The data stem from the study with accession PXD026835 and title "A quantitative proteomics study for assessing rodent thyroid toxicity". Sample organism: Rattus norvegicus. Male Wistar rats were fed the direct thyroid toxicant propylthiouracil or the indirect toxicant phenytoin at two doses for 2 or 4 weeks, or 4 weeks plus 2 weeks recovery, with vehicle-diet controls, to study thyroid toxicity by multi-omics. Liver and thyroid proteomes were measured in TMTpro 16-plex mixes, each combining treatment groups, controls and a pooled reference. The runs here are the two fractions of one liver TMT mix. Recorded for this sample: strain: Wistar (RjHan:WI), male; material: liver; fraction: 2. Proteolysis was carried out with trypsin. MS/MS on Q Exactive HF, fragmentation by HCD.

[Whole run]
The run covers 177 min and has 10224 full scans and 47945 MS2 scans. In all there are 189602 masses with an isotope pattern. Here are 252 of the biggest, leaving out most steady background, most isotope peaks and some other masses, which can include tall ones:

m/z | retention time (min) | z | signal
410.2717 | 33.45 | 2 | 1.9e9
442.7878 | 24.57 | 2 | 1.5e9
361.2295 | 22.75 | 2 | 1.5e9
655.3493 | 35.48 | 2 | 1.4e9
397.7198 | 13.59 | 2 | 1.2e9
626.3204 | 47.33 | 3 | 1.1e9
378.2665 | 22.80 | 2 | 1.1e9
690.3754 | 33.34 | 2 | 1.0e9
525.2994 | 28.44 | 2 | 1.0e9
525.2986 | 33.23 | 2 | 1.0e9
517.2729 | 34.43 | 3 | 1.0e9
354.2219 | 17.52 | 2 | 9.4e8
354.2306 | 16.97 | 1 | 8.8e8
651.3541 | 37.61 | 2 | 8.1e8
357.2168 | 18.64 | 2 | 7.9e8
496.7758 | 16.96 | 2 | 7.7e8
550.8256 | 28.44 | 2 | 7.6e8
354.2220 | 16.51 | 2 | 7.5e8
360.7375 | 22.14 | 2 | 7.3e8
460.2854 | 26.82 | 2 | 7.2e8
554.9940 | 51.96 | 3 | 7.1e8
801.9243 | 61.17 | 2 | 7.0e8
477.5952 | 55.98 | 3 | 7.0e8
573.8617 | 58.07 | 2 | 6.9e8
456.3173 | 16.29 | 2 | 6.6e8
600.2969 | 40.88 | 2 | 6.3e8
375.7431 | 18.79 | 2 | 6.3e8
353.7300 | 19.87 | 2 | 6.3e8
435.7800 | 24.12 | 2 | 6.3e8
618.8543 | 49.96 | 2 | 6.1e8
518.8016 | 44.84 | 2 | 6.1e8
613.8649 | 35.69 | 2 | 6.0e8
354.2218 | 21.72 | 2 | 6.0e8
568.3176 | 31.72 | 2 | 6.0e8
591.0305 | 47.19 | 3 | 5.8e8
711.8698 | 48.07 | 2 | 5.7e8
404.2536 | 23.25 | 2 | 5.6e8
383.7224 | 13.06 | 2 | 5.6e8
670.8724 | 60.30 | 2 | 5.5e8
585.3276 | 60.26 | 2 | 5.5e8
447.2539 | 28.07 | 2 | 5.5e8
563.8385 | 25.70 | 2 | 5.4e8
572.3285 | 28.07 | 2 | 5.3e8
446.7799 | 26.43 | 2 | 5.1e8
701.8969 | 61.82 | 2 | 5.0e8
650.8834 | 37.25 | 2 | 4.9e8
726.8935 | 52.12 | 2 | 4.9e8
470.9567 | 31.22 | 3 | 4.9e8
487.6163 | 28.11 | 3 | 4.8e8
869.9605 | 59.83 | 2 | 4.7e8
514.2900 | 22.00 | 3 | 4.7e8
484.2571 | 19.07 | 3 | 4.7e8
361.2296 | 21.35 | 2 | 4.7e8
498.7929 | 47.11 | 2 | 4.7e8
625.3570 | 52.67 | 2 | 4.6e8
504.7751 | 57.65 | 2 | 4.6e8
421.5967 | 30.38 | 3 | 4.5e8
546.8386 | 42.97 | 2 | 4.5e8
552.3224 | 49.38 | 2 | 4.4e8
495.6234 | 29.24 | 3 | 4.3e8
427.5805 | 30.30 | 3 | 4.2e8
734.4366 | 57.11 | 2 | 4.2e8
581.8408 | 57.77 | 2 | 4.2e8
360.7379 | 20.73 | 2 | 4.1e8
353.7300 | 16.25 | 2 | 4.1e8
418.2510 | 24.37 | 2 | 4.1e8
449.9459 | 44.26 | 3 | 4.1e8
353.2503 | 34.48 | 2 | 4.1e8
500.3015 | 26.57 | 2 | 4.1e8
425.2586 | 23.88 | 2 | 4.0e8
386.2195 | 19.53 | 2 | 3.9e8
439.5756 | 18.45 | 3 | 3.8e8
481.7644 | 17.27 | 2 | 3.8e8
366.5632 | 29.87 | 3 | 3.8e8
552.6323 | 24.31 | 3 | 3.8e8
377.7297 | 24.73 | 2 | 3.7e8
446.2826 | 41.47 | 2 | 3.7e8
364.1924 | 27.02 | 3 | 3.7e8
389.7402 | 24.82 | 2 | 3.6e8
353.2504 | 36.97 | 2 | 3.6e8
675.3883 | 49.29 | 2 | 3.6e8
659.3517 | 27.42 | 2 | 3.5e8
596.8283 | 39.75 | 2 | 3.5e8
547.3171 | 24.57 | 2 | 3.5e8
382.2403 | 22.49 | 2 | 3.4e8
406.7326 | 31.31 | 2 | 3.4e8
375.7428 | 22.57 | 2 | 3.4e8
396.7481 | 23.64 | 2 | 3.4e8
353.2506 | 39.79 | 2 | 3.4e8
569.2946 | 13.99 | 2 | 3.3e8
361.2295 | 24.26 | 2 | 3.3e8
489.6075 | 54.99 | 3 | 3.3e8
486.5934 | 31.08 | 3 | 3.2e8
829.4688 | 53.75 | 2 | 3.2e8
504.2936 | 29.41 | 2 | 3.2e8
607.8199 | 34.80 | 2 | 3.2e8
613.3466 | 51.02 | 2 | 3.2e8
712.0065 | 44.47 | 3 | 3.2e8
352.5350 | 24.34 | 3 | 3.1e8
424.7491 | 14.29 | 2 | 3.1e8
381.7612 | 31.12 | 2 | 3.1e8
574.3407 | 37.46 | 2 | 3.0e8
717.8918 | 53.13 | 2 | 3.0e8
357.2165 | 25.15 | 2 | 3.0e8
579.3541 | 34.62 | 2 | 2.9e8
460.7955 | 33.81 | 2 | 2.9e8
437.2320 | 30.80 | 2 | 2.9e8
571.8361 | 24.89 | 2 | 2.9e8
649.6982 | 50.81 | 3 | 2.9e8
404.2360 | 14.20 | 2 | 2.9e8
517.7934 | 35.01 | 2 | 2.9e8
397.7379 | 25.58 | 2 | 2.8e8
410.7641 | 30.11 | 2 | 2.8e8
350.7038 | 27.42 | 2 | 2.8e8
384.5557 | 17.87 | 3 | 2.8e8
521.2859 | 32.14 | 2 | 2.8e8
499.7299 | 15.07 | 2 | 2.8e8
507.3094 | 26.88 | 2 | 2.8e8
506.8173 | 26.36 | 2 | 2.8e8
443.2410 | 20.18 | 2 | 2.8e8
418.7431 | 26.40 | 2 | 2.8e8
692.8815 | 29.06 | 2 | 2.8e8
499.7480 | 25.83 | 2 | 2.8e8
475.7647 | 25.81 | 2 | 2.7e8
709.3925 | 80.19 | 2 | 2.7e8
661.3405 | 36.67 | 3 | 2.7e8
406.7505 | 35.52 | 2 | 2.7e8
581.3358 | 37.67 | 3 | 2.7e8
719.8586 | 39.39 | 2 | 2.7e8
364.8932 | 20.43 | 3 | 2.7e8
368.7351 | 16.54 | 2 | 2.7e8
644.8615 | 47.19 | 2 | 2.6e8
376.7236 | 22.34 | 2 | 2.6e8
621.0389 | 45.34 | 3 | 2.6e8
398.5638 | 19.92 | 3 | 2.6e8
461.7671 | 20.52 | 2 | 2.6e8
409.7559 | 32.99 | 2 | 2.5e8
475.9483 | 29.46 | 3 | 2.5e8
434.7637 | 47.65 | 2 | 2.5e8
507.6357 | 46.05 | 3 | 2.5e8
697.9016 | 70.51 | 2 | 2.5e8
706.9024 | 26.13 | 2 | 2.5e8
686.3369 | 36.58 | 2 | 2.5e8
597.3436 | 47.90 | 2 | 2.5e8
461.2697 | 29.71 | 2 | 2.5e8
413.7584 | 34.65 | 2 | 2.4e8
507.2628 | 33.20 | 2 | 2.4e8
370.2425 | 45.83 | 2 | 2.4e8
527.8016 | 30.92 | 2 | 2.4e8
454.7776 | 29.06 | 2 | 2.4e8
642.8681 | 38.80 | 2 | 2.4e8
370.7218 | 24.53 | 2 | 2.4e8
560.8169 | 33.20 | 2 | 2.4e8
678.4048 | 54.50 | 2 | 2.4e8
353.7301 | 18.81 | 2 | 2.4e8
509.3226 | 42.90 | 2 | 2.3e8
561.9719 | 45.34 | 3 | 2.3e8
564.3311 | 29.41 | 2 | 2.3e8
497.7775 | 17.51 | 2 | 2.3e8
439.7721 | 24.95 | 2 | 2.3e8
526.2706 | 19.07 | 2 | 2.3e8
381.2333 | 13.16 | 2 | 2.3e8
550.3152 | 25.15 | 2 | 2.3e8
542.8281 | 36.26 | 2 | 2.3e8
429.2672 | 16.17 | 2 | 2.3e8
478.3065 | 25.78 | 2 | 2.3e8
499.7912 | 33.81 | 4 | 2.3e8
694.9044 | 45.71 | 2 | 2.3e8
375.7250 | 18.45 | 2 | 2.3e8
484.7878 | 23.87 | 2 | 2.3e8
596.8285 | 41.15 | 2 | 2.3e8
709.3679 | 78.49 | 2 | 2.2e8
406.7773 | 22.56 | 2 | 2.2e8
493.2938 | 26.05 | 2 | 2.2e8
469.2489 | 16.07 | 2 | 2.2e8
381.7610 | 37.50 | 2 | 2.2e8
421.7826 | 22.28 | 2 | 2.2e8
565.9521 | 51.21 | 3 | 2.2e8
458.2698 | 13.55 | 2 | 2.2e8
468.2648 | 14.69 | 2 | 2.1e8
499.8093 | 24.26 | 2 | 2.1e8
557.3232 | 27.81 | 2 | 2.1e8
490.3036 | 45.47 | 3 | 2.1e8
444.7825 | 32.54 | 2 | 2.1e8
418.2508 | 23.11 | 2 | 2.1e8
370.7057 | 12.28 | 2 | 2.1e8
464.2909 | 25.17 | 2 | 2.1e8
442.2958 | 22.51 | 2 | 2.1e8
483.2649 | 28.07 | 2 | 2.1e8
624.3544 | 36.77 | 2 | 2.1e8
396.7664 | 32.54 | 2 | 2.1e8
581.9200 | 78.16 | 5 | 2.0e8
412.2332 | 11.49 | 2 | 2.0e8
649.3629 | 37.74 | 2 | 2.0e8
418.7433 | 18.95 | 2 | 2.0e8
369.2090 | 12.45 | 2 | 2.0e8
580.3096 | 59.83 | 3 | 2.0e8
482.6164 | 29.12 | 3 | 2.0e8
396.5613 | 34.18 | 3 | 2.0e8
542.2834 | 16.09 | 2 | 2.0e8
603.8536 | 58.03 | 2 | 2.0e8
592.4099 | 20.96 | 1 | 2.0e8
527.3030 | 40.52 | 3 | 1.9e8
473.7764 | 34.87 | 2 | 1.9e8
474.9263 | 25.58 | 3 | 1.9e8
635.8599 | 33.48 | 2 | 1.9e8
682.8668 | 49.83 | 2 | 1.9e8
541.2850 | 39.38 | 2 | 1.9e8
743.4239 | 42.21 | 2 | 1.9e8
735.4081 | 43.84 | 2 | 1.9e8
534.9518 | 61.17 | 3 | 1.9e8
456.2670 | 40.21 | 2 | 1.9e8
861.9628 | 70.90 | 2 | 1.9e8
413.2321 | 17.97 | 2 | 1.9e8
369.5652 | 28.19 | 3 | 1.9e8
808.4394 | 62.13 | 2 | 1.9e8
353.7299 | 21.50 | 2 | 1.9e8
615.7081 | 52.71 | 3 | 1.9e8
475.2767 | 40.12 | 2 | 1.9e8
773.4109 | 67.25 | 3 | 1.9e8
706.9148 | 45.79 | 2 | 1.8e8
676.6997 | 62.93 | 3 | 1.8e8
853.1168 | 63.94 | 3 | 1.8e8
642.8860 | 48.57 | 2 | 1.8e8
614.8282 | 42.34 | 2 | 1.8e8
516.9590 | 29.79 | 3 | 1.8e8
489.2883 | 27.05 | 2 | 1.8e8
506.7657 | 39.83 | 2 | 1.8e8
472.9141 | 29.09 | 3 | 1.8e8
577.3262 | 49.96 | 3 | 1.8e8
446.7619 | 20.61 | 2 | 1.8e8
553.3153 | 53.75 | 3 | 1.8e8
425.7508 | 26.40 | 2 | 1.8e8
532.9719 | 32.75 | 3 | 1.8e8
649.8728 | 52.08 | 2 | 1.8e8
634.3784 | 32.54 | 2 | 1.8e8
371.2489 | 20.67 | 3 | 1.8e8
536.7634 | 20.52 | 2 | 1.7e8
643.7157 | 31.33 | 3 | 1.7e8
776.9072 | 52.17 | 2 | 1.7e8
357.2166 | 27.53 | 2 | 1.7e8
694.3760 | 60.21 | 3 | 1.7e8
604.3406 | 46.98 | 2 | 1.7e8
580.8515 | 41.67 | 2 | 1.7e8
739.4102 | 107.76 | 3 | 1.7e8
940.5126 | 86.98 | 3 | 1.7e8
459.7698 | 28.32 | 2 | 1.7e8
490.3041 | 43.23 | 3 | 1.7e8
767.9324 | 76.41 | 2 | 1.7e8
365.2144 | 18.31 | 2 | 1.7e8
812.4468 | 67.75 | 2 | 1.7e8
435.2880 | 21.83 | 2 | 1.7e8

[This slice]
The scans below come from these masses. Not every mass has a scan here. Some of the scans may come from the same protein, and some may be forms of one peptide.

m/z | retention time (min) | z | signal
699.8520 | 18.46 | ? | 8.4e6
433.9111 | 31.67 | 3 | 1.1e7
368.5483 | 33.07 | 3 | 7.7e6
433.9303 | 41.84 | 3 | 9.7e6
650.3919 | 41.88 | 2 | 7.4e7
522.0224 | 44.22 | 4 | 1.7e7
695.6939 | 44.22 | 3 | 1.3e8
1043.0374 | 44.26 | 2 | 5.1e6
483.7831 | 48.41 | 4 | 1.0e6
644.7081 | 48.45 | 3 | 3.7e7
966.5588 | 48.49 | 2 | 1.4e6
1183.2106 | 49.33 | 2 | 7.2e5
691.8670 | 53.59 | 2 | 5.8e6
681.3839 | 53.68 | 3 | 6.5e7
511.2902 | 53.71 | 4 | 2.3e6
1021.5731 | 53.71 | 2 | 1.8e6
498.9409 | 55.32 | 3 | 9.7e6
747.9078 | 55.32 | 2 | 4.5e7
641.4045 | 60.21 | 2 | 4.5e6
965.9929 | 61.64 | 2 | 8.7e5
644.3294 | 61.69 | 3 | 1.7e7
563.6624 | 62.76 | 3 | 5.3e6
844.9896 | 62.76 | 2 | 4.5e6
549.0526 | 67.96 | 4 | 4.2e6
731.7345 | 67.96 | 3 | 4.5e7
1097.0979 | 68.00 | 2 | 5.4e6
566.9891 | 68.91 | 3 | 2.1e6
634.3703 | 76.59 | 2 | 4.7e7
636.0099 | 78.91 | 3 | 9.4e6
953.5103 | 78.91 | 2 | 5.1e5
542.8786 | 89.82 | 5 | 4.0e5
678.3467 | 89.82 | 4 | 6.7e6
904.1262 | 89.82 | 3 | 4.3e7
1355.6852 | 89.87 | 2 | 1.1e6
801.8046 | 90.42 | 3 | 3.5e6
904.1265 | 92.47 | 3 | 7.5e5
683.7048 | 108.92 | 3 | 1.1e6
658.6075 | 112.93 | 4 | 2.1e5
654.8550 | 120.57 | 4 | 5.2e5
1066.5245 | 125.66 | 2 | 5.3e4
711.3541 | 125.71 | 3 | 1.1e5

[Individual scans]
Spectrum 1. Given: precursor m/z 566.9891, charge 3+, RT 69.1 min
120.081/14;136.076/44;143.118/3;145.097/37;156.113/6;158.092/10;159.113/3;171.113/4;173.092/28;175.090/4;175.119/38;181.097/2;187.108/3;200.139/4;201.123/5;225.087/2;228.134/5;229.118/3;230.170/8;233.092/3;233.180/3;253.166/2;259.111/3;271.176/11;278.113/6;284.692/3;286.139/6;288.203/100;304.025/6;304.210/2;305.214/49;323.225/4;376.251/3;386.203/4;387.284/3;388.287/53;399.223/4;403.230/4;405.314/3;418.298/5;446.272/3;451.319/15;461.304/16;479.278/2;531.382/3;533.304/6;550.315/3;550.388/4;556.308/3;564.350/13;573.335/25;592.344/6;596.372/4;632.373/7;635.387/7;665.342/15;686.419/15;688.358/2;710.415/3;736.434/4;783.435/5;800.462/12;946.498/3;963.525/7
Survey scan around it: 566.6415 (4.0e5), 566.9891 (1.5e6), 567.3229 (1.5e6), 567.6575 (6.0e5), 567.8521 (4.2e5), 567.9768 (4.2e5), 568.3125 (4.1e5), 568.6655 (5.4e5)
Interpreted peaks: {"y1 +R": 175.119, "y2 +L": 288.203, "y3 +D": 403.230, "y5 +GL": 573.335, "y6 +L": 686.419, "y7 +N": 800.462, "y8 +Y": 963.525, "y11+++ +AMK[TMTpro]": 533.304, "b2 +TA": 173.092, "b4 +MK[TMTpro]": 736.434, "y1-NH3": 158.092, "y2-NH3": 271.176, "y3-NH3": 386.203, "y5-NH3": 556.308, "y7-NH3": 783.435, "y8-NH3": 946.498, "a2": 145.097, "internal-LG-CO": 143.118, "internal-LG": 171.113, "internal-NL-CO": 200.139, "internal-LD-CO": 201.123, "internal-NL": 228.134, "internal-LD": 229.118, "internal-YN": 278.113, "internal-GLD": 286.139, "internal-LGLD": 399.223, "internal-MK[TMTpro]": 564.350, "internal-K[TMTpro]Y": 596.372, "internal-AMK[TMTpro]": 635.387, "internal-K[TMTpro]YN": 710.415, "immonium Y": 136.076, "whole tag": 305.214}
Candidates, best first:
1) TAMK[TMTpro]YNLGLDLR, 99%

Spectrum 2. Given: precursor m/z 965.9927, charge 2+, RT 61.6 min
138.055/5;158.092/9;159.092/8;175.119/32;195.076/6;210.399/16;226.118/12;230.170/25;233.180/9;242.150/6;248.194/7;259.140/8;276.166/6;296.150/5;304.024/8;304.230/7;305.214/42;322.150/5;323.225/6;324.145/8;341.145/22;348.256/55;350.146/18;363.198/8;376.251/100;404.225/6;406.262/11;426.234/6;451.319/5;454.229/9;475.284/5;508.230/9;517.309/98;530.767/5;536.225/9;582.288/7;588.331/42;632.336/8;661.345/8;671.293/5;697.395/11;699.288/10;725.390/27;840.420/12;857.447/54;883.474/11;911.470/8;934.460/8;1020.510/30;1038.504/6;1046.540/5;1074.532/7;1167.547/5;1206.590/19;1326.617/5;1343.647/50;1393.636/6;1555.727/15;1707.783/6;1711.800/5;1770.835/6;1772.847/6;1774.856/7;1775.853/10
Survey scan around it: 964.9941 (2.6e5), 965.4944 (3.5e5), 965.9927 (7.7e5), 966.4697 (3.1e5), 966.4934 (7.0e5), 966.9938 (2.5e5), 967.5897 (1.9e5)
Interpreted peaks: {"y1 +R": 175.119, "y2 +T": 276.166, "y3 +Q": 404.225, "y4 +L": 517.309, "y5 +D": 632.336, "y7 +PQ": 857.447, "y8 +Y": 1020.510, "y9 +W": 1206.590, "y10 +H": 1343.647, "y12 +PD": 1555.727, "b1 +[TMTpro]-A": 376.251, "b3 +PD": 588.331, "b4 +H": 725.390, "b5 +W": 911.470, "b6 +Y": 1074.532, "y1-NH3": 158.092, "y2-NH3": 259.140, "y7-NH3": 840.420, "y10-NH3": 1326.617, "a1": 348.256, "a4": 697.395, "a5": 883.474, "a6": 1046.540, "internal-PQ": 226.118, "internal-LQ": 242.150, "internal-HW-CO": 296.150, "internal-HW": 324.145, "internal-PQD": 341.145, "internal-PDH": 350.146, "internal-PQDL": 454.229, "internal-PDHW": 536.225, "internal-PQDLQ": 582.288, "internal-PDHWY": 699.288, "immonium W": 159.092, "whole tag": 305.214}
Candidates, best first:
1) [TMTpro]-APDHWYPQDLQTR, 99%

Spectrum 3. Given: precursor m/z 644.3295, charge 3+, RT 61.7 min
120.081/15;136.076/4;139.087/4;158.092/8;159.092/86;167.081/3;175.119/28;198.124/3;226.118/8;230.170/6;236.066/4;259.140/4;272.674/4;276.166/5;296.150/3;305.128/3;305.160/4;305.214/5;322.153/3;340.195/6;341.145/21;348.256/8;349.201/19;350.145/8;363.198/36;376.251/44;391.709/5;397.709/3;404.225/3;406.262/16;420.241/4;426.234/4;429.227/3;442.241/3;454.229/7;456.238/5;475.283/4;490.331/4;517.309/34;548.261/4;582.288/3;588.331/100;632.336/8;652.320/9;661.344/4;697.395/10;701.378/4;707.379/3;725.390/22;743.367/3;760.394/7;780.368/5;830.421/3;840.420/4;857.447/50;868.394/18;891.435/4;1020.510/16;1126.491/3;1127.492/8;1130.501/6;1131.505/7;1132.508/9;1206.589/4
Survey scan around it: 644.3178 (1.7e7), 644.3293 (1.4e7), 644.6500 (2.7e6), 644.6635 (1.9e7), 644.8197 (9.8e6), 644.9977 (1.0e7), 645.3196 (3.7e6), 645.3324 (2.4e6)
Same neutral mass as scan 2, in a different charge state and at about the same time. The peaks in common include scan 2's y1, y2, y3, y4, y5, y7, y8 and y9.
Interpreted peaks: {"y1 +R": 175.119, "y2 +T": 276.166, "y3 +Q": 404.225, "y4 +L": 517.309, "y5 +D": 632.336, "y6 +Q": 760.394, "y7 +P": 857.447, "y7++": 429.227, "y8 +Y": 1020.510, "y9 +W": 1206.589, "b1 +[TMTpro]-A": 376.251, "b3 +PD": 588.331, "b4 +H": 725.390, "b4++": 363.198, "b5++ +W": 456.238, "y1-NH3": 158.092, "y2-NH3": 259.140, "y6-NH3": 743.367, "y7-NH3": 840.420, "b4-H2O": 707.379, "a1": 348.256, "a4": 697.395, "internal-PQ-CO": 198.124, "internal-PQ": 226.118, "internal-PQD": 341.145, "internal-PDH": 350.145, "internal-PQDL": 454.229, "internal-PQDLQ": 582.288, "immonium Y": 136.076, "immonium W": 159.092, "whole tag": 305.214}
Candidates, best first:
1) [TMTpro]-APDHWYPQDLQTR, 99%

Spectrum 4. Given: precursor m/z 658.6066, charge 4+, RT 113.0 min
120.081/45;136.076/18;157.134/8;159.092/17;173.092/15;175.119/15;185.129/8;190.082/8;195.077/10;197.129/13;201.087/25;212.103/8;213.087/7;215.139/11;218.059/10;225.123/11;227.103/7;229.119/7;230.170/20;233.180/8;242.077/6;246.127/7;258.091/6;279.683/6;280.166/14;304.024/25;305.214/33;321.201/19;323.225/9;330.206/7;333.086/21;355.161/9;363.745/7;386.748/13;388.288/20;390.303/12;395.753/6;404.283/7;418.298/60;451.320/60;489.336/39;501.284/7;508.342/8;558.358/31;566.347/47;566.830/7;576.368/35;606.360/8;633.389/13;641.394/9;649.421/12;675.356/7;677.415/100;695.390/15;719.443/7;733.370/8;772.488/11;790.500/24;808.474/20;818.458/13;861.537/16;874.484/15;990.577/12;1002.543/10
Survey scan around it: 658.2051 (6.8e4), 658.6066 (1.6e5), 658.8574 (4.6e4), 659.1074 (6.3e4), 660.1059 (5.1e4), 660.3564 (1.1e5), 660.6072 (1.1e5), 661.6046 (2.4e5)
Interpreted peaks: {"y1 +K[TMTpro]": 451.320, "y2 +D": 566.347, "y3 +E": 695.390, "y4 +L": 808.474, "b1 +[TMTpro]-L": 418.298, "b2 +A": 489.336, "b3 +S": 576.368, "b4 +T": 677.415, "b5 +L": 790.500, "b6 +A": 861.537, "b7 +E": 990.577, "b3-H2O": 558.358, "b5-H2O": 772.488, "a1": 390.303, "a4": 649.421, "internal-LA-CO": 157.134, "internal-AE-CO": 173.092, "internal-LA": 185.129, "internal-TL-H2O": 197.129, "internal-AE": 201.087, "internal-TL": 215.139, "internal-GC[Carbamidomethyl]": 218.059, "internal-LD": 229.119, "internal-DGC[Carbamidomethyl]": 333.086, "whole tag": 305.214}
Candidates, best first:
1) [TMTpro]-LASTLAELDGC[Carbamidomethyl]LQM[Oxidation]LEDK[TMTpro], 90%

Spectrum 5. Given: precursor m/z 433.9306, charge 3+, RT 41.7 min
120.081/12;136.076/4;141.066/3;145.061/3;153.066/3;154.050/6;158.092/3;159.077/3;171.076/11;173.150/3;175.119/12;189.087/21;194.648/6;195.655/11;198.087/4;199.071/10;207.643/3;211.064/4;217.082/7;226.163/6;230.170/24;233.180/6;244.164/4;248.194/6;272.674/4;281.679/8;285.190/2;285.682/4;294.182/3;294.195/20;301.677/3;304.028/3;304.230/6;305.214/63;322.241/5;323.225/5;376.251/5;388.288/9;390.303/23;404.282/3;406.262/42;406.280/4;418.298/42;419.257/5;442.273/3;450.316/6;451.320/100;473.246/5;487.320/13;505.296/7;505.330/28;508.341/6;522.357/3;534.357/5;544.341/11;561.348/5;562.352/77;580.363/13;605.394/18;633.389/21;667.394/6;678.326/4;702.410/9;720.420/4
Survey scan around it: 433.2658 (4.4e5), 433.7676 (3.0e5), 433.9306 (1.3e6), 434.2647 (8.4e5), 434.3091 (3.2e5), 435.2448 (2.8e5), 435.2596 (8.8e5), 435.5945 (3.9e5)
Interpreted peaks: {"y1 +K[TMTpro]": 451.320, "y1++": 226.163, "y2 +E": 580.363, "y3 +S": 667.394, "b1 +[TMTpro]-I": 418.298, "b2 +S": 505.330, "b3 +G": 562.352, "b4 +A": 633.389, "b5 +S": 720.420, "y2-H2O++": 281.679, "b2-H2O": 487.320, "b3-H2O": 544.341, "b5-H2O": 702.410, "a1": 390.303, "a3": 534.357, "a4": 605.394, "internal-AS-H2O": 141.066, "internal-SG": 145.061, "internal-AS": 159.077, "internal-SE-CO": 189.087, "internal-SE-H2O": 199.071, "internal-SE": 217.082, "whole tag": 305.214}
Candidates, best first:
1) [TMTpro]-ISGASEK[TMTpro], 85%
2) [TMTpro]-LSGASEK[TMTpro], 15%
The sequence fits with Ile and with Leu.

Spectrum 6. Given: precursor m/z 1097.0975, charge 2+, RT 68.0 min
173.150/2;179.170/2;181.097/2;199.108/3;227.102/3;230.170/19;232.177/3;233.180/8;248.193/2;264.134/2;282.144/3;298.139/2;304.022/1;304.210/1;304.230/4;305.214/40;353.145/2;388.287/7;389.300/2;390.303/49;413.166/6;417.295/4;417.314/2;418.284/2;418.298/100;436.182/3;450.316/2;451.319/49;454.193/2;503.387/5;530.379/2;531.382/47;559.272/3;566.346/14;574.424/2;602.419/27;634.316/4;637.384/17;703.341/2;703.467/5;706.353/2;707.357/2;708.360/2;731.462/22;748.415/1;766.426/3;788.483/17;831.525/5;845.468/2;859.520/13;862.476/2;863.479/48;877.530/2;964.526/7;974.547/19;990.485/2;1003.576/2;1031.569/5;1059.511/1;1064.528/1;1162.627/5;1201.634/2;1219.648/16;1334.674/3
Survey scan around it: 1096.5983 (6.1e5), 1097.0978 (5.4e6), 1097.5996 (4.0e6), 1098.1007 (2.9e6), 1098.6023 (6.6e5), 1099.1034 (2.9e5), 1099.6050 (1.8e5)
Interpreted peaks: {"y1 +K[TMTpro]": 451.319, "y2 +D": 566.346, "y3 +A": 637.384, "y4 +E": 766.426, "y5 +P": 863.479, "y6 +T": 964.526, "y8 +PT": 1162.627, "y9 +G": 1219.648, "y10 +N[Deamidated]": 1334.674, "b1 +[TMTpro]-I": 418.298, "b2 +I": 531.382, "b3 +A": 602.419, "b4 +E": 731.462, "b5 +G": 788.483, "b6 +A": 859.520, "b7 +N[Deamidated]": 974.547, "b8 +G": 1031.569, "y4-H2O": 748.415, "y5-H2O": 845.468, "y9-H2O": 1201.634, "a1": 390.303, "a2": 503.387, "a3": 574.424, "a4": 703.467, "a6": 831.525, "a8": 1003.576, "internal-PT-H2O": 181.097, "internal-PT": 199.108, "internal-PE": 227.102, "internal-PEA": 298.139, "internal-PEAD": 413.166, "whole tag": 305.214}
Candidates, best first:
1) [TMTpro]-IIAEGAN[Deamidated]GPTTPEADK[TMTpro], 99%

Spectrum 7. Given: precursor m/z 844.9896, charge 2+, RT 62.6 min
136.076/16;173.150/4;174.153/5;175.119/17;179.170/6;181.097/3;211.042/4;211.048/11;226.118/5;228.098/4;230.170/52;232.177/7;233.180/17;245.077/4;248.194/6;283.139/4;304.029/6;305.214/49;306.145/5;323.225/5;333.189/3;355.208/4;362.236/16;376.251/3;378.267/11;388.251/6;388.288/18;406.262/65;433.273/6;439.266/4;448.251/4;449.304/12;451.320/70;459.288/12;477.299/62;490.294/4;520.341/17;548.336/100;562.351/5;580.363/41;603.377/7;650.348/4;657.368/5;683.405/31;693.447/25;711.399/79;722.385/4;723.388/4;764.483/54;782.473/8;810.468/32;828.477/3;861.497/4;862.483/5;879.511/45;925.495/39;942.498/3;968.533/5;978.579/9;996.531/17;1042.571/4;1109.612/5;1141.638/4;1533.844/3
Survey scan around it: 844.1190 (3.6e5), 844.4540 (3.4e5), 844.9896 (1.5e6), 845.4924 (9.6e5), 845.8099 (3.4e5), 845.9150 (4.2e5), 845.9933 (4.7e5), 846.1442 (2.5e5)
Interpreted peaks: {"y1 +K[TMTpro]": 451.320, "y2 +E": 580.363, "y3 +I": 693.447, "y4 +A": 764.483, "y5 +N[Deamidated]": 879.511, "y6 +V": 978.579, "y7 +Y": 1141.638, "b1 +[TMTpro]-T": 406.262, "b2 +A": 477.299, "b3 +A": 548.336, "b4 +Y": 711.399, "b5 +V": 810.468, "b6 +N[Deamidated]": 925.495, "b7 +A": 996.531, "b8 +I": 1109.612, "y2-H2O": 562.351, "y5-H2O": 861.497, "y5-NH3": 862.483, "b2-H2O": 459.288, "a1": 378.267, "a2": 449.304, "a3": 520.341, "a4": 683.405, "a5": 782.473, "a7": 968.533, "internal-AAY": 306.145, "immonium Y": 136.076, "whole tag": 305.214}
Candidates, best first:
1) [TMTpro]-TAAYVN[Deamidated]AIEK[TMTpro], 99%

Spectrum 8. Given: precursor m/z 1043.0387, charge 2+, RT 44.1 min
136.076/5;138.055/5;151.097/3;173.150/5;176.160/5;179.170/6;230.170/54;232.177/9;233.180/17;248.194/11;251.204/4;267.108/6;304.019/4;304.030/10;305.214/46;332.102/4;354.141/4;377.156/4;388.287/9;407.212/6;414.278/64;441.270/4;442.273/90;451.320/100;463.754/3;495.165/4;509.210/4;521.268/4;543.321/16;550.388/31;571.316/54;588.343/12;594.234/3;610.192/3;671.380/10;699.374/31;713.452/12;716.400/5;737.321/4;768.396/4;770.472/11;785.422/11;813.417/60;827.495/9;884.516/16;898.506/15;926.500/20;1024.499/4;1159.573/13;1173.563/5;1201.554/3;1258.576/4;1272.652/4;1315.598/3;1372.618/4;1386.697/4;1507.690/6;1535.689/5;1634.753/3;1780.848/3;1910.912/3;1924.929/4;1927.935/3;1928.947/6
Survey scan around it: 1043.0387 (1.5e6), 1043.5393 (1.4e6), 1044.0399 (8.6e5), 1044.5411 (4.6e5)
Interpreted peaks: {"y1 +K[TMTpro]": 451.320, "y2 +V": 550.388, "y3 +Y": 713.452, "y4 +G": 770.472, "y5 +G": 827.495, "y6 +G": 884.516, "y8 +DC[Carbamidomethyl]": 1159.573, "y9 +I": 1272.652, "y10 +N": 1386.697, "b1 +[TMTpro]-H": 442.273, "b2 +E": 571.316, "b3 +Q": 699.374, "b4 +N": 813.417, "b5 +I": 926.500, "b6++ +D": 521.268, "b7 +C[Carbamidomethyl]": 1201.554, "b8 +G": 1258.576, "b9 +G": 1315.598, "b10 +G": 1372.618, "b11 +Y": 1535.689, "b12 +V": 1634.753, "b6-NH3": 1024.499, "a1": 414.278, "a2": 543.321, "a3": 671.380, "a4": 785.422, "a5": 898.506, "a7": 1173.563, "a11": 1507.690, "internal-C[Carbamidomethyl]GGG": 332.102, "immonium Y": 136.076, "whole tag": 305.214}
Candidates, best first:
1) [TMTpro]-HEQNIDC[Carbamidomethyl]GGGYVK[TMTpro], 99%

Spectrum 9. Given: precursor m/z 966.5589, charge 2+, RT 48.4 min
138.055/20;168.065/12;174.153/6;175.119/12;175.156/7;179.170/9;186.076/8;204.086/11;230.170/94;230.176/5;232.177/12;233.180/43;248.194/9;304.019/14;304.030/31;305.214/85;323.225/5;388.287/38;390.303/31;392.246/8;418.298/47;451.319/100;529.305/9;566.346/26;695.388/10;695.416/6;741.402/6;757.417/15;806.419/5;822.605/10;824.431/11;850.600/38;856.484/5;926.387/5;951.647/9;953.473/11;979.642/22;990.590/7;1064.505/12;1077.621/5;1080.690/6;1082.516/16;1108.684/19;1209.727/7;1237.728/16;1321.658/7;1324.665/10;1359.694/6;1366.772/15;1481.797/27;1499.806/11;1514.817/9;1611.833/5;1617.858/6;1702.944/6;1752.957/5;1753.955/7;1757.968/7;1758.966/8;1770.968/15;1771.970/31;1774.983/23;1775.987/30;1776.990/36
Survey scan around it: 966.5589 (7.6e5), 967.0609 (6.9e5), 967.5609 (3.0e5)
Interpreted peaks: {"y1 +K[TMTpro]": 451.319, "y2 +D": 566.346, "y3 +E": 695.388, "y4 +E": 824.431, "y5 +E": 953.473, "y6 +E": 1082.516, "y7 +K[TMTpro]": 1514.817, "b1 +[TMTpro]-L": 418.298, "b2 +K[TMTpro]": 850.600, "b3 +E": 979.642, "b4 +E": 1108.684, "b5 +E": 1237.728, "b6 +E": 1366.772, "b7 +D": 1481.797, "b7++": 741.402, "y4-H2O": 806.419, "y6-H2O": 1064.505, "a1": 390.303, "a2": 822.605, "a3": 951.647, "a4": 1080.690, "a5": 1209.727, "whole tag": 305.214}
Candidates, best first:
1) [TMTpro]-LK[TMTpro]EEEEDK[TMTpro], 99%

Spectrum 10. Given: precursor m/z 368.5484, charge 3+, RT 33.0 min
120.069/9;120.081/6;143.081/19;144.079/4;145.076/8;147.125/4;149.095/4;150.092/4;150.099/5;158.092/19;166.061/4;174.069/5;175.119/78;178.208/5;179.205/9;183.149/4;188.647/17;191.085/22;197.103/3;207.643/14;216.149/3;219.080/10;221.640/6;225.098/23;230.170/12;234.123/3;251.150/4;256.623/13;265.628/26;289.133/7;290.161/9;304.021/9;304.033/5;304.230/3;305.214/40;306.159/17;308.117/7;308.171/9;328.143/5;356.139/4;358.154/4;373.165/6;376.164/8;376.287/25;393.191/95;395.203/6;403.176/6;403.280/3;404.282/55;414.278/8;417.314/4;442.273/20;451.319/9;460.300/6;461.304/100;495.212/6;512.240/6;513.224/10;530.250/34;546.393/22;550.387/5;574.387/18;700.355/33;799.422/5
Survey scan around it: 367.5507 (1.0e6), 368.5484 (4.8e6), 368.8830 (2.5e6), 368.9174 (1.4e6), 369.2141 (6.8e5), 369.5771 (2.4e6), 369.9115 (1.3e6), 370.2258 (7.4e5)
Interpreted peaks: {"y1 +R": 175.119, "y2 +M": 306.159, "y3 +S": 393.191, "y4 +H": 530.250, "y4++": 265.628, "y6 +GL": 700.355, "y6+++": 234.123, "b1 +[TMTpro]-V": 404.282, "b2 +G": 461.304, "b3 +L": 574.387, "y1-NH3": 158.092, "y2-NH3": 289.133, "y3-NH3": 376.164, "y4-H2O": 512.240, "y4-NH3": 513.224, "y4-H2O++": 256.623, "a1": 376.287, "a3": 546.393, "internal-SM-CO": 191.085, "internal-HS-CO": 197.103, "internal-SM": 219.080, "internal-HS": 225.098, "internal-LH": 251.150, "internal-GLH": 308.171, "internal-HSM": 356.139, "internal-GLHS": 395.203, "whole tag": 305.214}
Candidates, best first:
1) [TMTpro]-VGLHSMR, 99%

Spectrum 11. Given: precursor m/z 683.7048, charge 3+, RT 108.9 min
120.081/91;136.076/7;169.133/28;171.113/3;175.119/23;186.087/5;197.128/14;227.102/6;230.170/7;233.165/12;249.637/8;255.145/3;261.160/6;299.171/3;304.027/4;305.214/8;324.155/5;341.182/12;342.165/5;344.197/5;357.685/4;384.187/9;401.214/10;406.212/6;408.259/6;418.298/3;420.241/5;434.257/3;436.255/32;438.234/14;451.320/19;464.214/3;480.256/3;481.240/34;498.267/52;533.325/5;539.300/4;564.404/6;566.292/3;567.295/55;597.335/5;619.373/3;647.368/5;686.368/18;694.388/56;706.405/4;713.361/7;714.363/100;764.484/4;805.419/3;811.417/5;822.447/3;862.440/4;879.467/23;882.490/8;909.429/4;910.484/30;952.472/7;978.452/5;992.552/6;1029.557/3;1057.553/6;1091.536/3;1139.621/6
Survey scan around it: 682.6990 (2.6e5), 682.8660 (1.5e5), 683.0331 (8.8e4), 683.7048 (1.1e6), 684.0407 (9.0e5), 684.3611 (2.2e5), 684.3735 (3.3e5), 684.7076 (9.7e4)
Interpreted peaks: {"y1 +R": 175.119, "y3 +PE": 401.214, "y4 +P": 498.267, "y4++": 249.637, "y5 +V": 597.335, "y5++": 299.171, "y6 +P": 694.388, "y7 +Q": 822.447, "y8 +G": 879.467, "y9 +L": 992.552, "y10 +F": 1139.621, "b1 +[TMTpro]-M": 436.255, "b2 +M": 567.295, "b3 +F": 714.363, "b4 +P": 811.417, "b5 +V": 910.484, "b6 +F": 1057.553, "y3-NH3": 384.187, "y4-H2O": 480.256, "y4-NH3": 481.240, "y7-NH3": 805.419, "y8-NH3": 862.440, "a1": 408.259, "a2": 539.300, "a3": 686.368, "a5": 882.490, "a6": 1029.557, "internal-PV-CO": 169.133, "internal-LG": 171.113, "internal-GQ": 186.087, "internal-PV": 197.128, "internal-PE": 227.102, "internal-FL-CO": 233.165, "internal-FL": 261.160, "internal-PPE": 324.155, "internal-FPV": 344.197, "immonium F": 120.081, "whole tag": 305.214}
Candidates, best first:
1) [TMTpro]-MMFPVFLGQPVPPER, 99%

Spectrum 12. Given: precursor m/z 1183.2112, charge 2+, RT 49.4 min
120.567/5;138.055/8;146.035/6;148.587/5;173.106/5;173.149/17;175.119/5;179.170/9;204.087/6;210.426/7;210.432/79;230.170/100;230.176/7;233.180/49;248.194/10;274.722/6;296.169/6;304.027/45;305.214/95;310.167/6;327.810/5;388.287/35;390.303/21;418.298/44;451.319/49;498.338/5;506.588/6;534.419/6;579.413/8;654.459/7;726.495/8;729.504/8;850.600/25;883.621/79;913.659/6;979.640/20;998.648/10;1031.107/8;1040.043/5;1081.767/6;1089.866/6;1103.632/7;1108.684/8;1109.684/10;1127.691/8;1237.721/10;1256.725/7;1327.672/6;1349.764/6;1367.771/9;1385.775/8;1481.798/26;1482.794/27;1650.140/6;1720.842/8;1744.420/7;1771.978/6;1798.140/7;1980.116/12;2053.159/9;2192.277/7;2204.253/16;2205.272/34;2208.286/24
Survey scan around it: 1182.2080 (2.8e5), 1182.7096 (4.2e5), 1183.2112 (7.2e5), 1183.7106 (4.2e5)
Interpreted peaks: {"y1 +K[TMTpro]": 451.319, "y2 +K[TMTpro]": 883.621, "y3 +D": 998.648, "y4 +E": 1127.691, "y5 +E": 1256.725, "y6 +E": 1385.775, "b1 +[TMTpro]-L": 418.298, "b2 +K[TMTpro]": 850.600, "b3 +E": 979.640, "b4 +E": 1108.684, "b5 +E": 1237.721, "b7 +ED": 1481.798, "y4-H2O": 1109.684, "y6-H2O": 1367.771, "a1": 390.303, "whole tag": 305.214, "b7 isotope": 1482.794}
Candidates, best first:
1) [TMTpro]-LK[TMTpro]EEEEDK[TMTpro]K[TMTpro] selected as M+1, 99%

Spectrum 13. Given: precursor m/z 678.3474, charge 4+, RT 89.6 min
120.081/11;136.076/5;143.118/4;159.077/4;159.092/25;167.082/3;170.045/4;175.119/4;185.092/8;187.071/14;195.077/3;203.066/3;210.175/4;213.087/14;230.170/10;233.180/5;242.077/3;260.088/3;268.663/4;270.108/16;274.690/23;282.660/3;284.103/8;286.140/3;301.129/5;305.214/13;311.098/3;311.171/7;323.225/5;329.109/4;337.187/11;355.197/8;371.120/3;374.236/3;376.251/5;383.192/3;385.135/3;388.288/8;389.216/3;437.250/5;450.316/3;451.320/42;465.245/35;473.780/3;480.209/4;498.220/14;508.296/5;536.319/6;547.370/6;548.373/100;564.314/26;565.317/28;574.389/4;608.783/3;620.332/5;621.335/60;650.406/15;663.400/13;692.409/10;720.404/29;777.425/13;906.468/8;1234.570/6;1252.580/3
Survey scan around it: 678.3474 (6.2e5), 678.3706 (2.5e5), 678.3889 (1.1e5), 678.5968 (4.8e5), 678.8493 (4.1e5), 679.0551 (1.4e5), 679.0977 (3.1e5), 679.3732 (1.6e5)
Interpreted peaks: {"y1 +K[TMTpro]": 451.320, "y2 +P": 548.373, "y2++": 274.690, "y3 +D": 663.400, "b1 +[TMTpro]-C[Carbamidomethyl]": 465.245, "b2 +V": 564.314, "b3 +G": 621.335, "b4 +V": 720.404, "b5 +G": 777.425, "b6 +E": 906.468, "b10": 1252.580, "b10-H2O": 1234.570, "a1": 437.250, "a2": 536.319, "a4": 692.409, "internal-GE-CO": 159.077, "internal-PD-CO": 185.092, "internal-GE": 187.071, "internal-SD": 203.066, "internal-PD": 213.087, "internal-SDG-H2O": 242.077, "internal-SDG": 260.088, "internal-PDG": 270.108, "internal-VGE": 286.140, "internal-WN": 301.129, "internal-PDGI": 383.192, "internal-PDGID": 498.220, "immonium W": 159.092, "whole tag": 305.214}
Candidates, best first:
1) [TMTpro]-C[Carbamidomethyl]VGVGESDGSIWNPDGIDPK[TMTpro], 99%

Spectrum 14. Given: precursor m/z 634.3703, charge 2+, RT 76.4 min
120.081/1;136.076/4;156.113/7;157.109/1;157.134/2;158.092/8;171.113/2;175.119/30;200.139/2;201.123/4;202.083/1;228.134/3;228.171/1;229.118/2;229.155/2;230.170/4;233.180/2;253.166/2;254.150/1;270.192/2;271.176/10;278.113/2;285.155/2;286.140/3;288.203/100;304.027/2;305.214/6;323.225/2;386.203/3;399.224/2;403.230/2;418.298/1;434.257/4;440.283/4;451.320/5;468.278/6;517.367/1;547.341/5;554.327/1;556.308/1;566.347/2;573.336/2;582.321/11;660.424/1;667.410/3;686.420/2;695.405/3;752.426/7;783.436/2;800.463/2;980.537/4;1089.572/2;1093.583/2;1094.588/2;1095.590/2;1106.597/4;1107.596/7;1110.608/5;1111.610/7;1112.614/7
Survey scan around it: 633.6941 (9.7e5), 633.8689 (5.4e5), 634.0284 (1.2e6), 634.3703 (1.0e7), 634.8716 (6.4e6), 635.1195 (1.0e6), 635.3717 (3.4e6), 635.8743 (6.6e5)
Relative to scan 1, the neutral mass is about 431.22 Da lighter. Recurring here: scan 1's y1, y2, y3, y5, y6 and y7.
Interpreted peaks: {"y1 +R": 175.119, "y2 +L": 288.203, "y3 +D": 403.230, "y5 +GL": 573.336, "y6 +L": 686.420, "y7 +N": 800.463, "b1 +[TMTpro]-Y": 468.278, "b2 +N": 582.321, "b3 +L": 695.405, "b4 +G": 752.426, "b6 +LD": 980.537, "y1-H2O": 157.109, "y1-NH3": 158.092, "y2-H2O": 270.192, "y2-NH3": 271.176, "y3-NH3": 386.203, "y5-NH3": 556.308, "y7-NH3": 783.436, "a1": 440.283, "a2": 554.327, "a3": 667.410, "internal-LG": 171.113, "internal-NL-CO": 200.139, "internal-LD-CO": 201.123, "internal-NL": 228.134, "internal-LD": 229.118, "internal-NLG": 285.155, "internal-GLD": 286.140, "internal-LGLD": 399.224, "immonium Y": 136.076, "whole tag": 305.214}
Candidates, best first:
1) [TMTpro]-YNLGLDLR, 99%

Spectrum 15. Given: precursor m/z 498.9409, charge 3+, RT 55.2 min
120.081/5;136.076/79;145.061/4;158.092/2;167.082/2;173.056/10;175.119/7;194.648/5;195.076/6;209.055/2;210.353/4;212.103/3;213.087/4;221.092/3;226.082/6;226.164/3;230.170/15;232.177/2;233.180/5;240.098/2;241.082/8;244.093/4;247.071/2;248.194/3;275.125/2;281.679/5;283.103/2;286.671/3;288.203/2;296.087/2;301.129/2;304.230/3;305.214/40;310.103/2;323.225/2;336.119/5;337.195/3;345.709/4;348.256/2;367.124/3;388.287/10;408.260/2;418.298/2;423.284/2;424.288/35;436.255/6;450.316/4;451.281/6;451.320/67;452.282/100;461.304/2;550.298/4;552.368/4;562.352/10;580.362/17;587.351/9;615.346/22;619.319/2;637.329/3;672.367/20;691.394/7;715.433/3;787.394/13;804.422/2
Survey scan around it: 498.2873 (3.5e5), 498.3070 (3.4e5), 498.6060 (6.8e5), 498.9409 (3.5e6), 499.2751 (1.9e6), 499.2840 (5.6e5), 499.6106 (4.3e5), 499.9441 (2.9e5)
Interpreted peaks: {"y1 +K[TMTpro]": 451.320, "y1++": 226.164, "y2 +E": 580.362, "b1 +[TMTpro]-F": 452.282, "b2 +Y": 615.346, "b3 +G": 672.367, "b4 +D": 787.394, "y2-H2O": 562.352, "y2-H2O++": 281.679, "y3-NH3": 691.394, "y3-H2O++": 345.709, "a1": 424.288, "a2": 587.351, "internal-GD-CO": 145.061, "internal-GD": 173.056, "internal-YG": 221.092, "internal-DQ": 244.093, "internal-YGD": 336.119, "immonium F": 120.081, "immonium Y": 136.076, "whole tag": 305.214}
Candidates, best first:
1) [TMTpro]-FYGDQEK[TMTpro], 99%

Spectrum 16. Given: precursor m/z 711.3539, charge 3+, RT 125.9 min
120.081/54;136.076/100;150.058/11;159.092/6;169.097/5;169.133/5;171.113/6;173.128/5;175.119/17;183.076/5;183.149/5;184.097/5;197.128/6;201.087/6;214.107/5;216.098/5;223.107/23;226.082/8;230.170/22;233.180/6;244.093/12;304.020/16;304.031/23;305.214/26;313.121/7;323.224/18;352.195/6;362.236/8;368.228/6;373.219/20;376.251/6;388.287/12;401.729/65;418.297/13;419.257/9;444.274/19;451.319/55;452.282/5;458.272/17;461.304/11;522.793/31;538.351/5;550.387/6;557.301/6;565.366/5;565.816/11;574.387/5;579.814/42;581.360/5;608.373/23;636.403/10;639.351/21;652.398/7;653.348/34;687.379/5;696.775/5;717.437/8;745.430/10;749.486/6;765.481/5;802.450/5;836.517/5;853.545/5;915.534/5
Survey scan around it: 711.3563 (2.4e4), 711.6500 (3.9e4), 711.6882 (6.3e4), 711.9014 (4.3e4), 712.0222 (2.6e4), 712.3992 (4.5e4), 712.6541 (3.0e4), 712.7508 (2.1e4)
Interpreted peaks: {"y1 +M": 150.058, "y2 +Y": 313.121, "b1 +[TMTpro]-G": 362.236, "b2 +V": 461.304, "b3 +F": 608.373, "b4 +H": 745.430, "b4++": 373.219, "b5 +G": 802.450, "b5++": 401.729, "b6 +I": 915.534, "b6++": 458.272, "b7++ +E": 522.793, "b8++ +N": 579.814, "b9++ +F": 653.348, "a4": 717.437, "internal-GI": 171.113, "internal-EA-H2O": 183.076, "internal-EA": 201.087, "internal-EN-CO": 216.098, "internal-EN-H2O": 226.082, "internal-EN": 244.093, "immonium F": 120.081, "immonium Y": 136.076, "whole tag": 305.214}
Candidates, best first:
1) [TMTpro]-GVFHGIENFINEASYM, 99%

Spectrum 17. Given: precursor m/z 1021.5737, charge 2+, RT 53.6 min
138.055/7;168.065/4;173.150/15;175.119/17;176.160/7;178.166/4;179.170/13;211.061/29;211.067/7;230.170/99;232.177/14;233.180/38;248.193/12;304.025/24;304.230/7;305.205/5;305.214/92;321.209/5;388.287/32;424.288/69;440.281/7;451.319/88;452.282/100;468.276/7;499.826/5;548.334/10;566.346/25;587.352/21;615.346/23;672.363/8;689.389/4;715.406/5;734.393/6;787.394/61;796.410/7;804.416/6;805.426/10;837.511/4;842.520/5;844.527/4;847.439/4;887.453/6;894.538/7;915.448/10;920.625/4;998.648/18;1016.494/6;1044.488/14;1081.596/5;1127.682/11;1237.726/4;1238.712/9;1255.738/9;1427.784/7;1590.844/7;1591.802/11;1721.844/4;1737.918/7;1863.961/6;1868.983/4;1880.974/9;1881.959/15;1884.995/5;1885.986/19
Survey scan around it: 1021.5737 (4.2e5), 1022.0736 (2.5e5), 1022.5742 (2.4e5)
Relative to scan 15, this peptide measures about 547.33 Da heavier. Recurring here: that scan's b1, b2, b3, b4 and y1. Shifted by that mass: that scan's y2 to 1127.682 (y4 here).
Interpreted peaks: {"y1 +K[TMTpro]": 451.319, "y2 +D": 566.346, "y3 +K[TMTpro]": 998.648, "y4 +E": 1127.682, "y5 +Q": 1255.738, "y7 +GD": 1427.784, "y8 +Y": 1590.844, "b1 +[TMTpro]-F": 452.282, "b2 +Y": 615.346, "b3 +G": 672.363, "b4 +D": 787.394, "b5 +Q": 915.448, "b6 +E": 1044.488, "b8 +K[TMTpro]D": 1591.802, "b8++": 796.410, "y2-H2O": 548.334, "y5-H2O": 1237.726, "y5-NH3": 1238.712, "a1": 424.288, "a2": 587.352, "a5": 887.453, "a6": 1016.494, "whole tag": 305.214}
Candidates, best first:
1) [TMTpro]-FYGDQEK[TMTpro]DK[TMTpro], 99%

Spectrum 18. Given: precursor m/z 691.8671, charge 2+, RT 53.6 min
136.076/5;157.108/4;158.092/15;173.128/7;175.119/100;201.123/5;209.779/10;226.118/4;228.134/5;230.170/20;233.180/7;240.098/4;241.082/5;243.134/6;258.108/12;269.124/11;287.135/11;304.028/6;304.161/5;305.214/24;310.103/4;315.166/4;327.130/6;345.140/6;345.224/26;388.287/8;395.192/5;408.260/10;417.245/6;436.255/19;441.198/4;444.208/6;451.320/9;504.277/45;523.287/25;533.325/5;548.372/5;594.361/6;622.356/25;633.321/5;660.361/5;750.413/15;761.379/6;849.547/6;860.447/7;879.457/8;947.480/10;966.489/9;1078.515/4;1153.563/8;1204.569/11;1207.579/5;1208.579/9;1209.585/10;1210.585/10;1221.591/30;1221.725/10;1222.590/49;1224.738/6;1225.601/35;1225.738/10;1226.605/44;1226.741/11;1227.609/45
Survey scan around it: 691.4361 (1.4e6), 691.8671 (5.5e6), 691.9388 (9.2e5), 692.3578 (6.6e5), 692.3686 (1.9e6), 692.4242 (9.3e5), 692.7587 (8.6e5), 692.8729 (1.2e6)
Interpreted peaks: {"y1 +R": 175.119, "y2 +E": 304.161, "y3 +L": 417.245, "y4 +S": 504.277, "y5 +E": 633.321, "y6 +Q": 761.379, "y7 +V": 860.447, "y8 +S": 947.480, "b1 +[TMTpro]-M": 436.255, "b2 +S": 523.287, "b3 +V": 622.356, "b4 +Q": 750.413, "b5 +E": 879.457, "b6 +S": 966.489, "y1-H2O": 157.108, "y1-NH3": 158.092, "y2-NH3": 287.135, "a1": 408.260, "a3": 594.361, "internal-SVQ": 315.166, "internal-QES-H2O": 327.130, "internal-QES": 345.140, "internal-SVQE": 444.208, "whole tag": 305.214}
Candidates, best first:
1) [TMTpro]-MSVQESLER, 99%

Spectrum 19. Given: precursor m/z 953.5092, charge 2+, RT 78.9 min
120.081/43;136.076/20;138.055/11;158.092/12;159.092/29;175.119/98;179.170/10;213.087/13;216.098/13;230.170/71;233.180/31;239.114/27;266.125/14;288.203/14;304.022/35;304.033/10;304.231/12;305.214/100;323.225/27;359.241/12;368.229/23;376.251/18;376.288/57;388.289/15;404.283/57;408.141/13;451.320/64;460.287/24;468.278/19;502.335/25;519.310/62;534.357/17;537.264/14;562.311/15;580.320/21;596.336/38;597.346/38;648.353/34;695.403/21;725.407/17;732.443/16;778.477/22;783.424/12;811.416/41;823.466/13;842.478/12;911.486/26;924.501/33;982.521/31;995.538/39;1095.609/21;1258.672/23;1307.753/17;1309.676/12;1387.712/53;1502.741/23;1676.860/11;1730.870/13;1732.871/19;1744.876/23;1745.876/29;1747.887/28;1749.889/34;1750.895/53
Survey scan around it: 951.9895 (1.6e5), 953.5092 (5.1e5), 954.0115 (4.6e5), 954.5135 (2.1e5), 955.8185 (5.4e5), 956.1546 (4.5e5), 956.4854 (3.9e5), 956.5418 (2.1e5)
Interpreted peaks: {"y1 +R": 175.119, "y2 +L": 288.203, "y3 +A": 359.241, "y4 +T": 460.287, "y5 +H": 597.346, "y6 +Q": 725.407, "y7 +W": 911.486, "y8 +A": 982.521, "y9 +L": 1095.609, "y10 +Y": 1258.672, "y11 +E": 1387.712, "y12 +D": 1502.741, "b1 +[TMTpro]-V": 404.283, "b2 +D": 519.310, "b3 +E": 648.353, "b4 +Y": 811.416, "b5 +L": 924.501, "b6 +A": 995.538, "b8 +WQ": 1309.676, "y1-NH3": 158.092, "y5-NH3": 580.320, "a1": 376.288, "a4": 783.424, "internal-HT": 239.114, "internal-QH": 266.125, "internal-DEY": 408.141, "immonium Y": 136.076, "immonium W": 159.092, "whole tag": 305.214}
Candidates, best first:
1) [TMTpro]-VDEYLAWQHTALR, 99%

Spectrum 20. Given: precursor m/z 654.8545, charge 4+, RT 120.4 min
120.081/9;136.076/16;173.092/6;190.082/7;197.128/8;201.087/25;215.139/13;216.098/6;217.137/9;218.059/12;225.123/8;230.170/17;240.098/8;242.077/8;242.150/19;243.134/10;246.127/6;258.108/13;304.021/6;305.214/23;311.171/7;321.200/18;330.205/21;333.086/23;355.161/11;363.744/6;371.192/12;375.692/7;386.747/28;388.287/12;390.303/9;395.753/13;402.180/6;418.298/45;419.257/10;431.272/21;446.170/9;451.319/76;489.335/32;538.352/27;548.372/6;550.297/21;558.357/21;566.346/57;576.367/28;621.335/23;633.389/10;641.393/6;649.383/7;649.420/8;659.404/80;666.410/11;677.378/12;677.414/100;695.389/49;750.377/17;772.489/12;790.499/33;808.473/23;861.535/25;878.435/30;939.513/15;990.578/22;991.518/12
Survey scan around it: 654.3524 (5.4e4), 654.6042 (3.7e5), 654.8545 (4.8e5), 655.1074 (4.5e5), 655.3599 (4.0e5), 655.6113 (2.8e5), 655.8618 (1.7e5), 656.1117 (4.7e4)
Interpreted peaks: {"y1 +K[TMTpro]": 451.319, "y2 +D": 566.346, "y3 +E": 695.389, "y4 +L": 808.473, "y5 +M": 939.513, "b1 +[TMTpro]-L": 418.298, "b2 +A": 489.335, "b3 +S": 576.367, "b4 +T": 677.414, "b5 +L": 790.499, "b6 +A": 861.535, "b7 +E": 990.578, "y3-H2O": 677.378, "b3-H2O": 558.357, "b4-H2O": 659.404, "b5-H2O": 772.489, "a1": 390.303, "a3": 548.372, "a4": 649.420, "internal-AE-CO": 173.092, "internal-TL-H2O": 197.128, "internal-AE": 201.087, "internal-TL": 215.139, "internal-GC[Carbamidomethyl]": 218.059, "internal-EL-H2O": 225.123, "internal-LQ": 242.150, "internal-EL": 243.134, "internal-DGC[Carbamidomethyl]": 333.086, "internal-C[Carbamidomethyl]LQ": 402.180, "internal-LDGC[Carbamidomethyl]": 446.170, "whole tag": 305.214}
Candidates, best first:
1) [TMTpro]-LASTLAELDGC[Carbamidomethyl]LQMLEDK[TMTpro] selected as M+1, 99%

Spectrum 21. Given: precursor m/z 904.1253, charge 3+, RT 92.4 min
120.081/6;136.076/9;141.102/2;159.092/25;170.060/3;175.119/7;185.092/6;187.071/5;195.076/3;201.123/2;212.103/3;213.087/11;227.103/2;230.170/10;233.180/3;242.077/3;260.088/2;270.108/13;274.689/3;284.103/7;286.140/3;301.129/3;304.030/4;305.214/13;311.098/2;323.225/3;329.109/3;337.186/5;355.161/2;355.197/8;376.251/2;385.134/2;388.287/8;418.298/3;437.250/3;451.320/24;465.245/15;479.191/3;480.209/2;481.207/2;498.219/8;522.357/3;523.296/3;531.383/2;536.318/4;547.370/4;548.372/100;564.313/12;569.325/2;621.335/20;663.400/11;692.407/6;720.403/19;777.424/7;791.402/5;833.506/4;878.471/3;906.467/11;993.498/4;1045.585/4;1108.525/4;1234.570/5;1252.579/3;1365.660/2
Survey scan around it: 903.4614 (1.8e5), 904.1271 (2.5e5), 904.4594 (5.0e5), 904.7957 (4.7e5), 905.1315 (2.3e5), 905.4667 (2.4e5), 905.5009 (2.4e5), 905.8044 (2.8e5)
Same neutral mass as scan 13, at another charge, but 3 min later. Recurring here: scan 13's b4, b5, b6, b10, y1, y2, y2++ and y3.
Interpreted peaks: {"y1 +K[TMTpro]": 451.320, "y2 +P": 548.372, "y2++": 274.689, "y3 +D": 663.400, "y5 +GI": 833.506, "y7 +PD": 1045.585, "y7++": 523.296, "b1 +[TMTpro]-C[Carbamidomethyl]": 465.245, "b2 +V": 564.313, "b3 +G": 621.335, "b4 +V": 720.403, "b5 +G": 777.424, "b6 +E": 906.467, "b7 +S": 993.498, "b8 +D": 1108.525, "b10 +GS": 1252.579, "b11 +I": 1365.660, "b10-H2O": 1234.570, "a1": 437.250, "a2": 536.318, "a4": 692.407, "a6": 878.471, "internal-PD-CO": 185.092, "internal-GE": 187.071, "internal-SI": 201.123, "internal-NP": 212.103, "internal-PD": 213.087, "internal-SDG-H2O": 242.077, "internal-SDG": 260.088, "internal-PDG": 270.108, "internal-VGE": 286.140, "internal-WN": 301.129, "internal-PDGID": 498.219, "immonium W": 159.092, "whole tag": 305.214}
Candidates, best first:
1) [TMTpro]-C[Carbamidomethyl]VGVGESDGSIWNPDGIDPK[TMTpro], 99%

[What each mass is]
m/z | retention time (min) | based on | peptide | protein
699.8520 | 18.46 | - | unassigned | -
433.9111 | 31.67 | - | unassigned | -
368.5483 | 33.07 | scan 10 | [TMTpro]-VGLHSMR | Glud1
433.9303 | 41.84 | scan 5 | [TMTpro]-ISGASEK[TMTpro] | Glud1
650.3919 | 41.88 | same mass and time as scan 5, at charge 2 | [TMTpro]-ISGASEK[TMTpro] | Glud1
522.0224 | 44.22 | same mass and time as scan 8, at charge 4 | [TMTpro]-HEQNIDC[Carbamidomethyl]GGGYVK[TMTpro] | Calr
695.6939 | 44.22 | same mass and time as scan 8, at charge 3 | [TMTpro]-HEQNIDC[Carbamidomethyl]GGGYVK[TMTpro] | Calr
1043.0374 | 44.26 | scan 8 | [TMTpro]-HEQNIDC[Carbamidomethyl]GGGYVK[TMTpro] | Calr
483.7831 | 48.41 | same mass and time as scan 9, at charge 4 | [TMTpro]-LK[TMTpro]EEEEDK[TMTpro] | Calr
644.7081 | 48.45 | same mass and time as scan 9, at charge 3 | [TMTpro]-LK[TMTpro]EEEEDK[TMTpro] | Calr
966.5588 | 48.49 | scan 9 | [TMTpro]-LK[TMTpro]EEEEDK[TMTpro] | Calr
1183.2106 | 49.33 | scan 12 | [TMTpro]-LK[TMTpro]EEEEDK[TMTpro]K[TMTpro] selected as M+1 | Calr
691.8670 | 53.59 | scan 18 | [TMTpro]-MSVQESLER | Glud1
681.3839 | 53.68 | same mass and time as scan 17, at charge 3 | [TMTpro]-FYGDQEK[TMTpro]DK[TMTpro] | Calr
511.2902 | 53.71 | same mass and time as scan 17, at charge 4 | [TMTpro]-FYGDQEK[TMTpro]DK[TMTpro] | Calr
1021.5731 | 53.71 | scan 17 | [TMTpro]-FYGDQEK[TMTpro]DK[TMTpro] | Calr
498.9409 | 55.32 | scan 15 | [TMTpro]-FYGDQEK[TMTpro] | Calr
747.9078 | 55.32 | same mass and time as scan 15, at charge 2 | [TMTpro]-FYGDQEK[TMTpro] | Calr
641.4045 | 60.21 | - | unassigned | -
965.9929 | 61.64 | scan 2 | [TMTpro]-APDHWYPQDLQTR | Gstt3
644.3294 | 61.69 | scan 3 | [TMTpro]-APDHWYPQDLQTR | Gstt3
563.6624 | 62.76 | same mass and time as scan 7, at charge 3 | [TMTpro]-TAAYVN[Deamidated]AIEK[TMTpro] | Glud1
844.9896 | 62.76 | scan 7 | [TMTpro]-TAAYVN[Deamidated]AIEK[TMTpro] | Glud1
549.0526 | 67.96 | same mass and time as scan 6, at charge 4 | [TMTpro]-IIAEGAN[Deamidated]GPTTPEADK[TMTpro] | Glud1
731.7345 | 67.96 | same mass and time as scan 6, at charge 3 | [TMTpro]-IIAEGAN[Deamidated]GPTTPEADK[TMTpro] | Glud1
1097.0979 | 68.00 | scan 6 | [TMTpro]-IIAEGAN[Deamidated]GPTTPEADK[TMTpro] | Glud1
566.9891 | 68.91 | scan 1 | TAMK[TMTpro]YNLGLDLR | Glud1
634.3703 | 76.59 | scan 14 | [TMTpro]-YNLGLDLR | Glud1
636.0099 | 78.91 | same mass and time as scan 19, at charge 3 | [TMTpro]-VDEYLAWQHTALR | Gstt3
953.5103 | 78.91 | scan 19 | [TMTpro]-VDEYLAWQHTALR | Gstt3
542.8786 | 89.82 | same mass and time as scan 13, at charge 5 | [TMTpro]-C[Carbamidomethyl]VGVGESDGSIWNPDGIDPK[TMTpro] | Glud1
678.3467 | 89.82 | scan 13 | [TMTpro]-C[Carbamidomethyl]VGVGESDGSIWNPDGIDPK[TMTpro] | Glud1
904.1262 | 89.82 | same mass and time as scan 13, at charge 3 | [TMTpro]-C[Carbamidomethyl]VGVGESDGSIWNPDGIDPK[TMTpro] | Glud1
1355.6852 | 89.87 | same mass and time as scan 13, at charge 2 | [TMTpro]-C[Carbamidomethyl]VGVGESDGSIWNPDGIDPK[TMTpro] | Glud1
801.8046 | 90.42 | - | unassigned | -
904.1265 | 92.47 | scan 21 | [TMTpro]-C[Carbamidomethyl]VGVGESDGSIWNPDGIDPK[TMTpro] | Glud1
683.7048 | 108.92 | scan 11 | [TMTpro]-MMFPVFLGQPVPPER | Gstt3
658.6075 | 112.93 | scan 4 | [TMTpro]-LASTLAELDGC[Carbamidomethyl]LQM[Oxidation]LEDK[TMTpro] | Gstt3
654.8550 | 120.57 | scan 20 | [TMTpro]-LASTLAELDGC[Carbamidomethyl]LQMLEDK[TMTpro] selected as M+1 | Gstt3
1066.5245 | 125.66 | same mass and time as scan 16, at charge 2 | [TMTpro]-GVFHGIENFINEASYM | Glud1
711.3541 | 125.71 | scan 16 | [TMTpro]-GVFHGIENFINEASYM | Glud1

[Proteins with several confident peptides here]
- Scans 1, 5, 6, 7, 10, 13, 14, 16, 18 and 21: 9 peptides of Glutamate dehydrogenase 1, mitochondrial (Glud1, P10860). These scans cover residues 275-290, 312-318, 327-346, 400-415, 468-476, 497-503 and 524-545 of its 558 residues.
- Scans 2, 3, 4, 11, 19 and 20: 4 peptides of glutathione transferase (Gstt3, A0A8I6GKZ0). These scans cover residues 137-149, 152-164 and 175-207 of its 298 residues.
- Scans 8, 9, 12, 15 and 17: 5 peptides of Calreticulin (Calr, P18418). These scans cover residues 56-64, 99-111 and 367-375 of its 416 residues.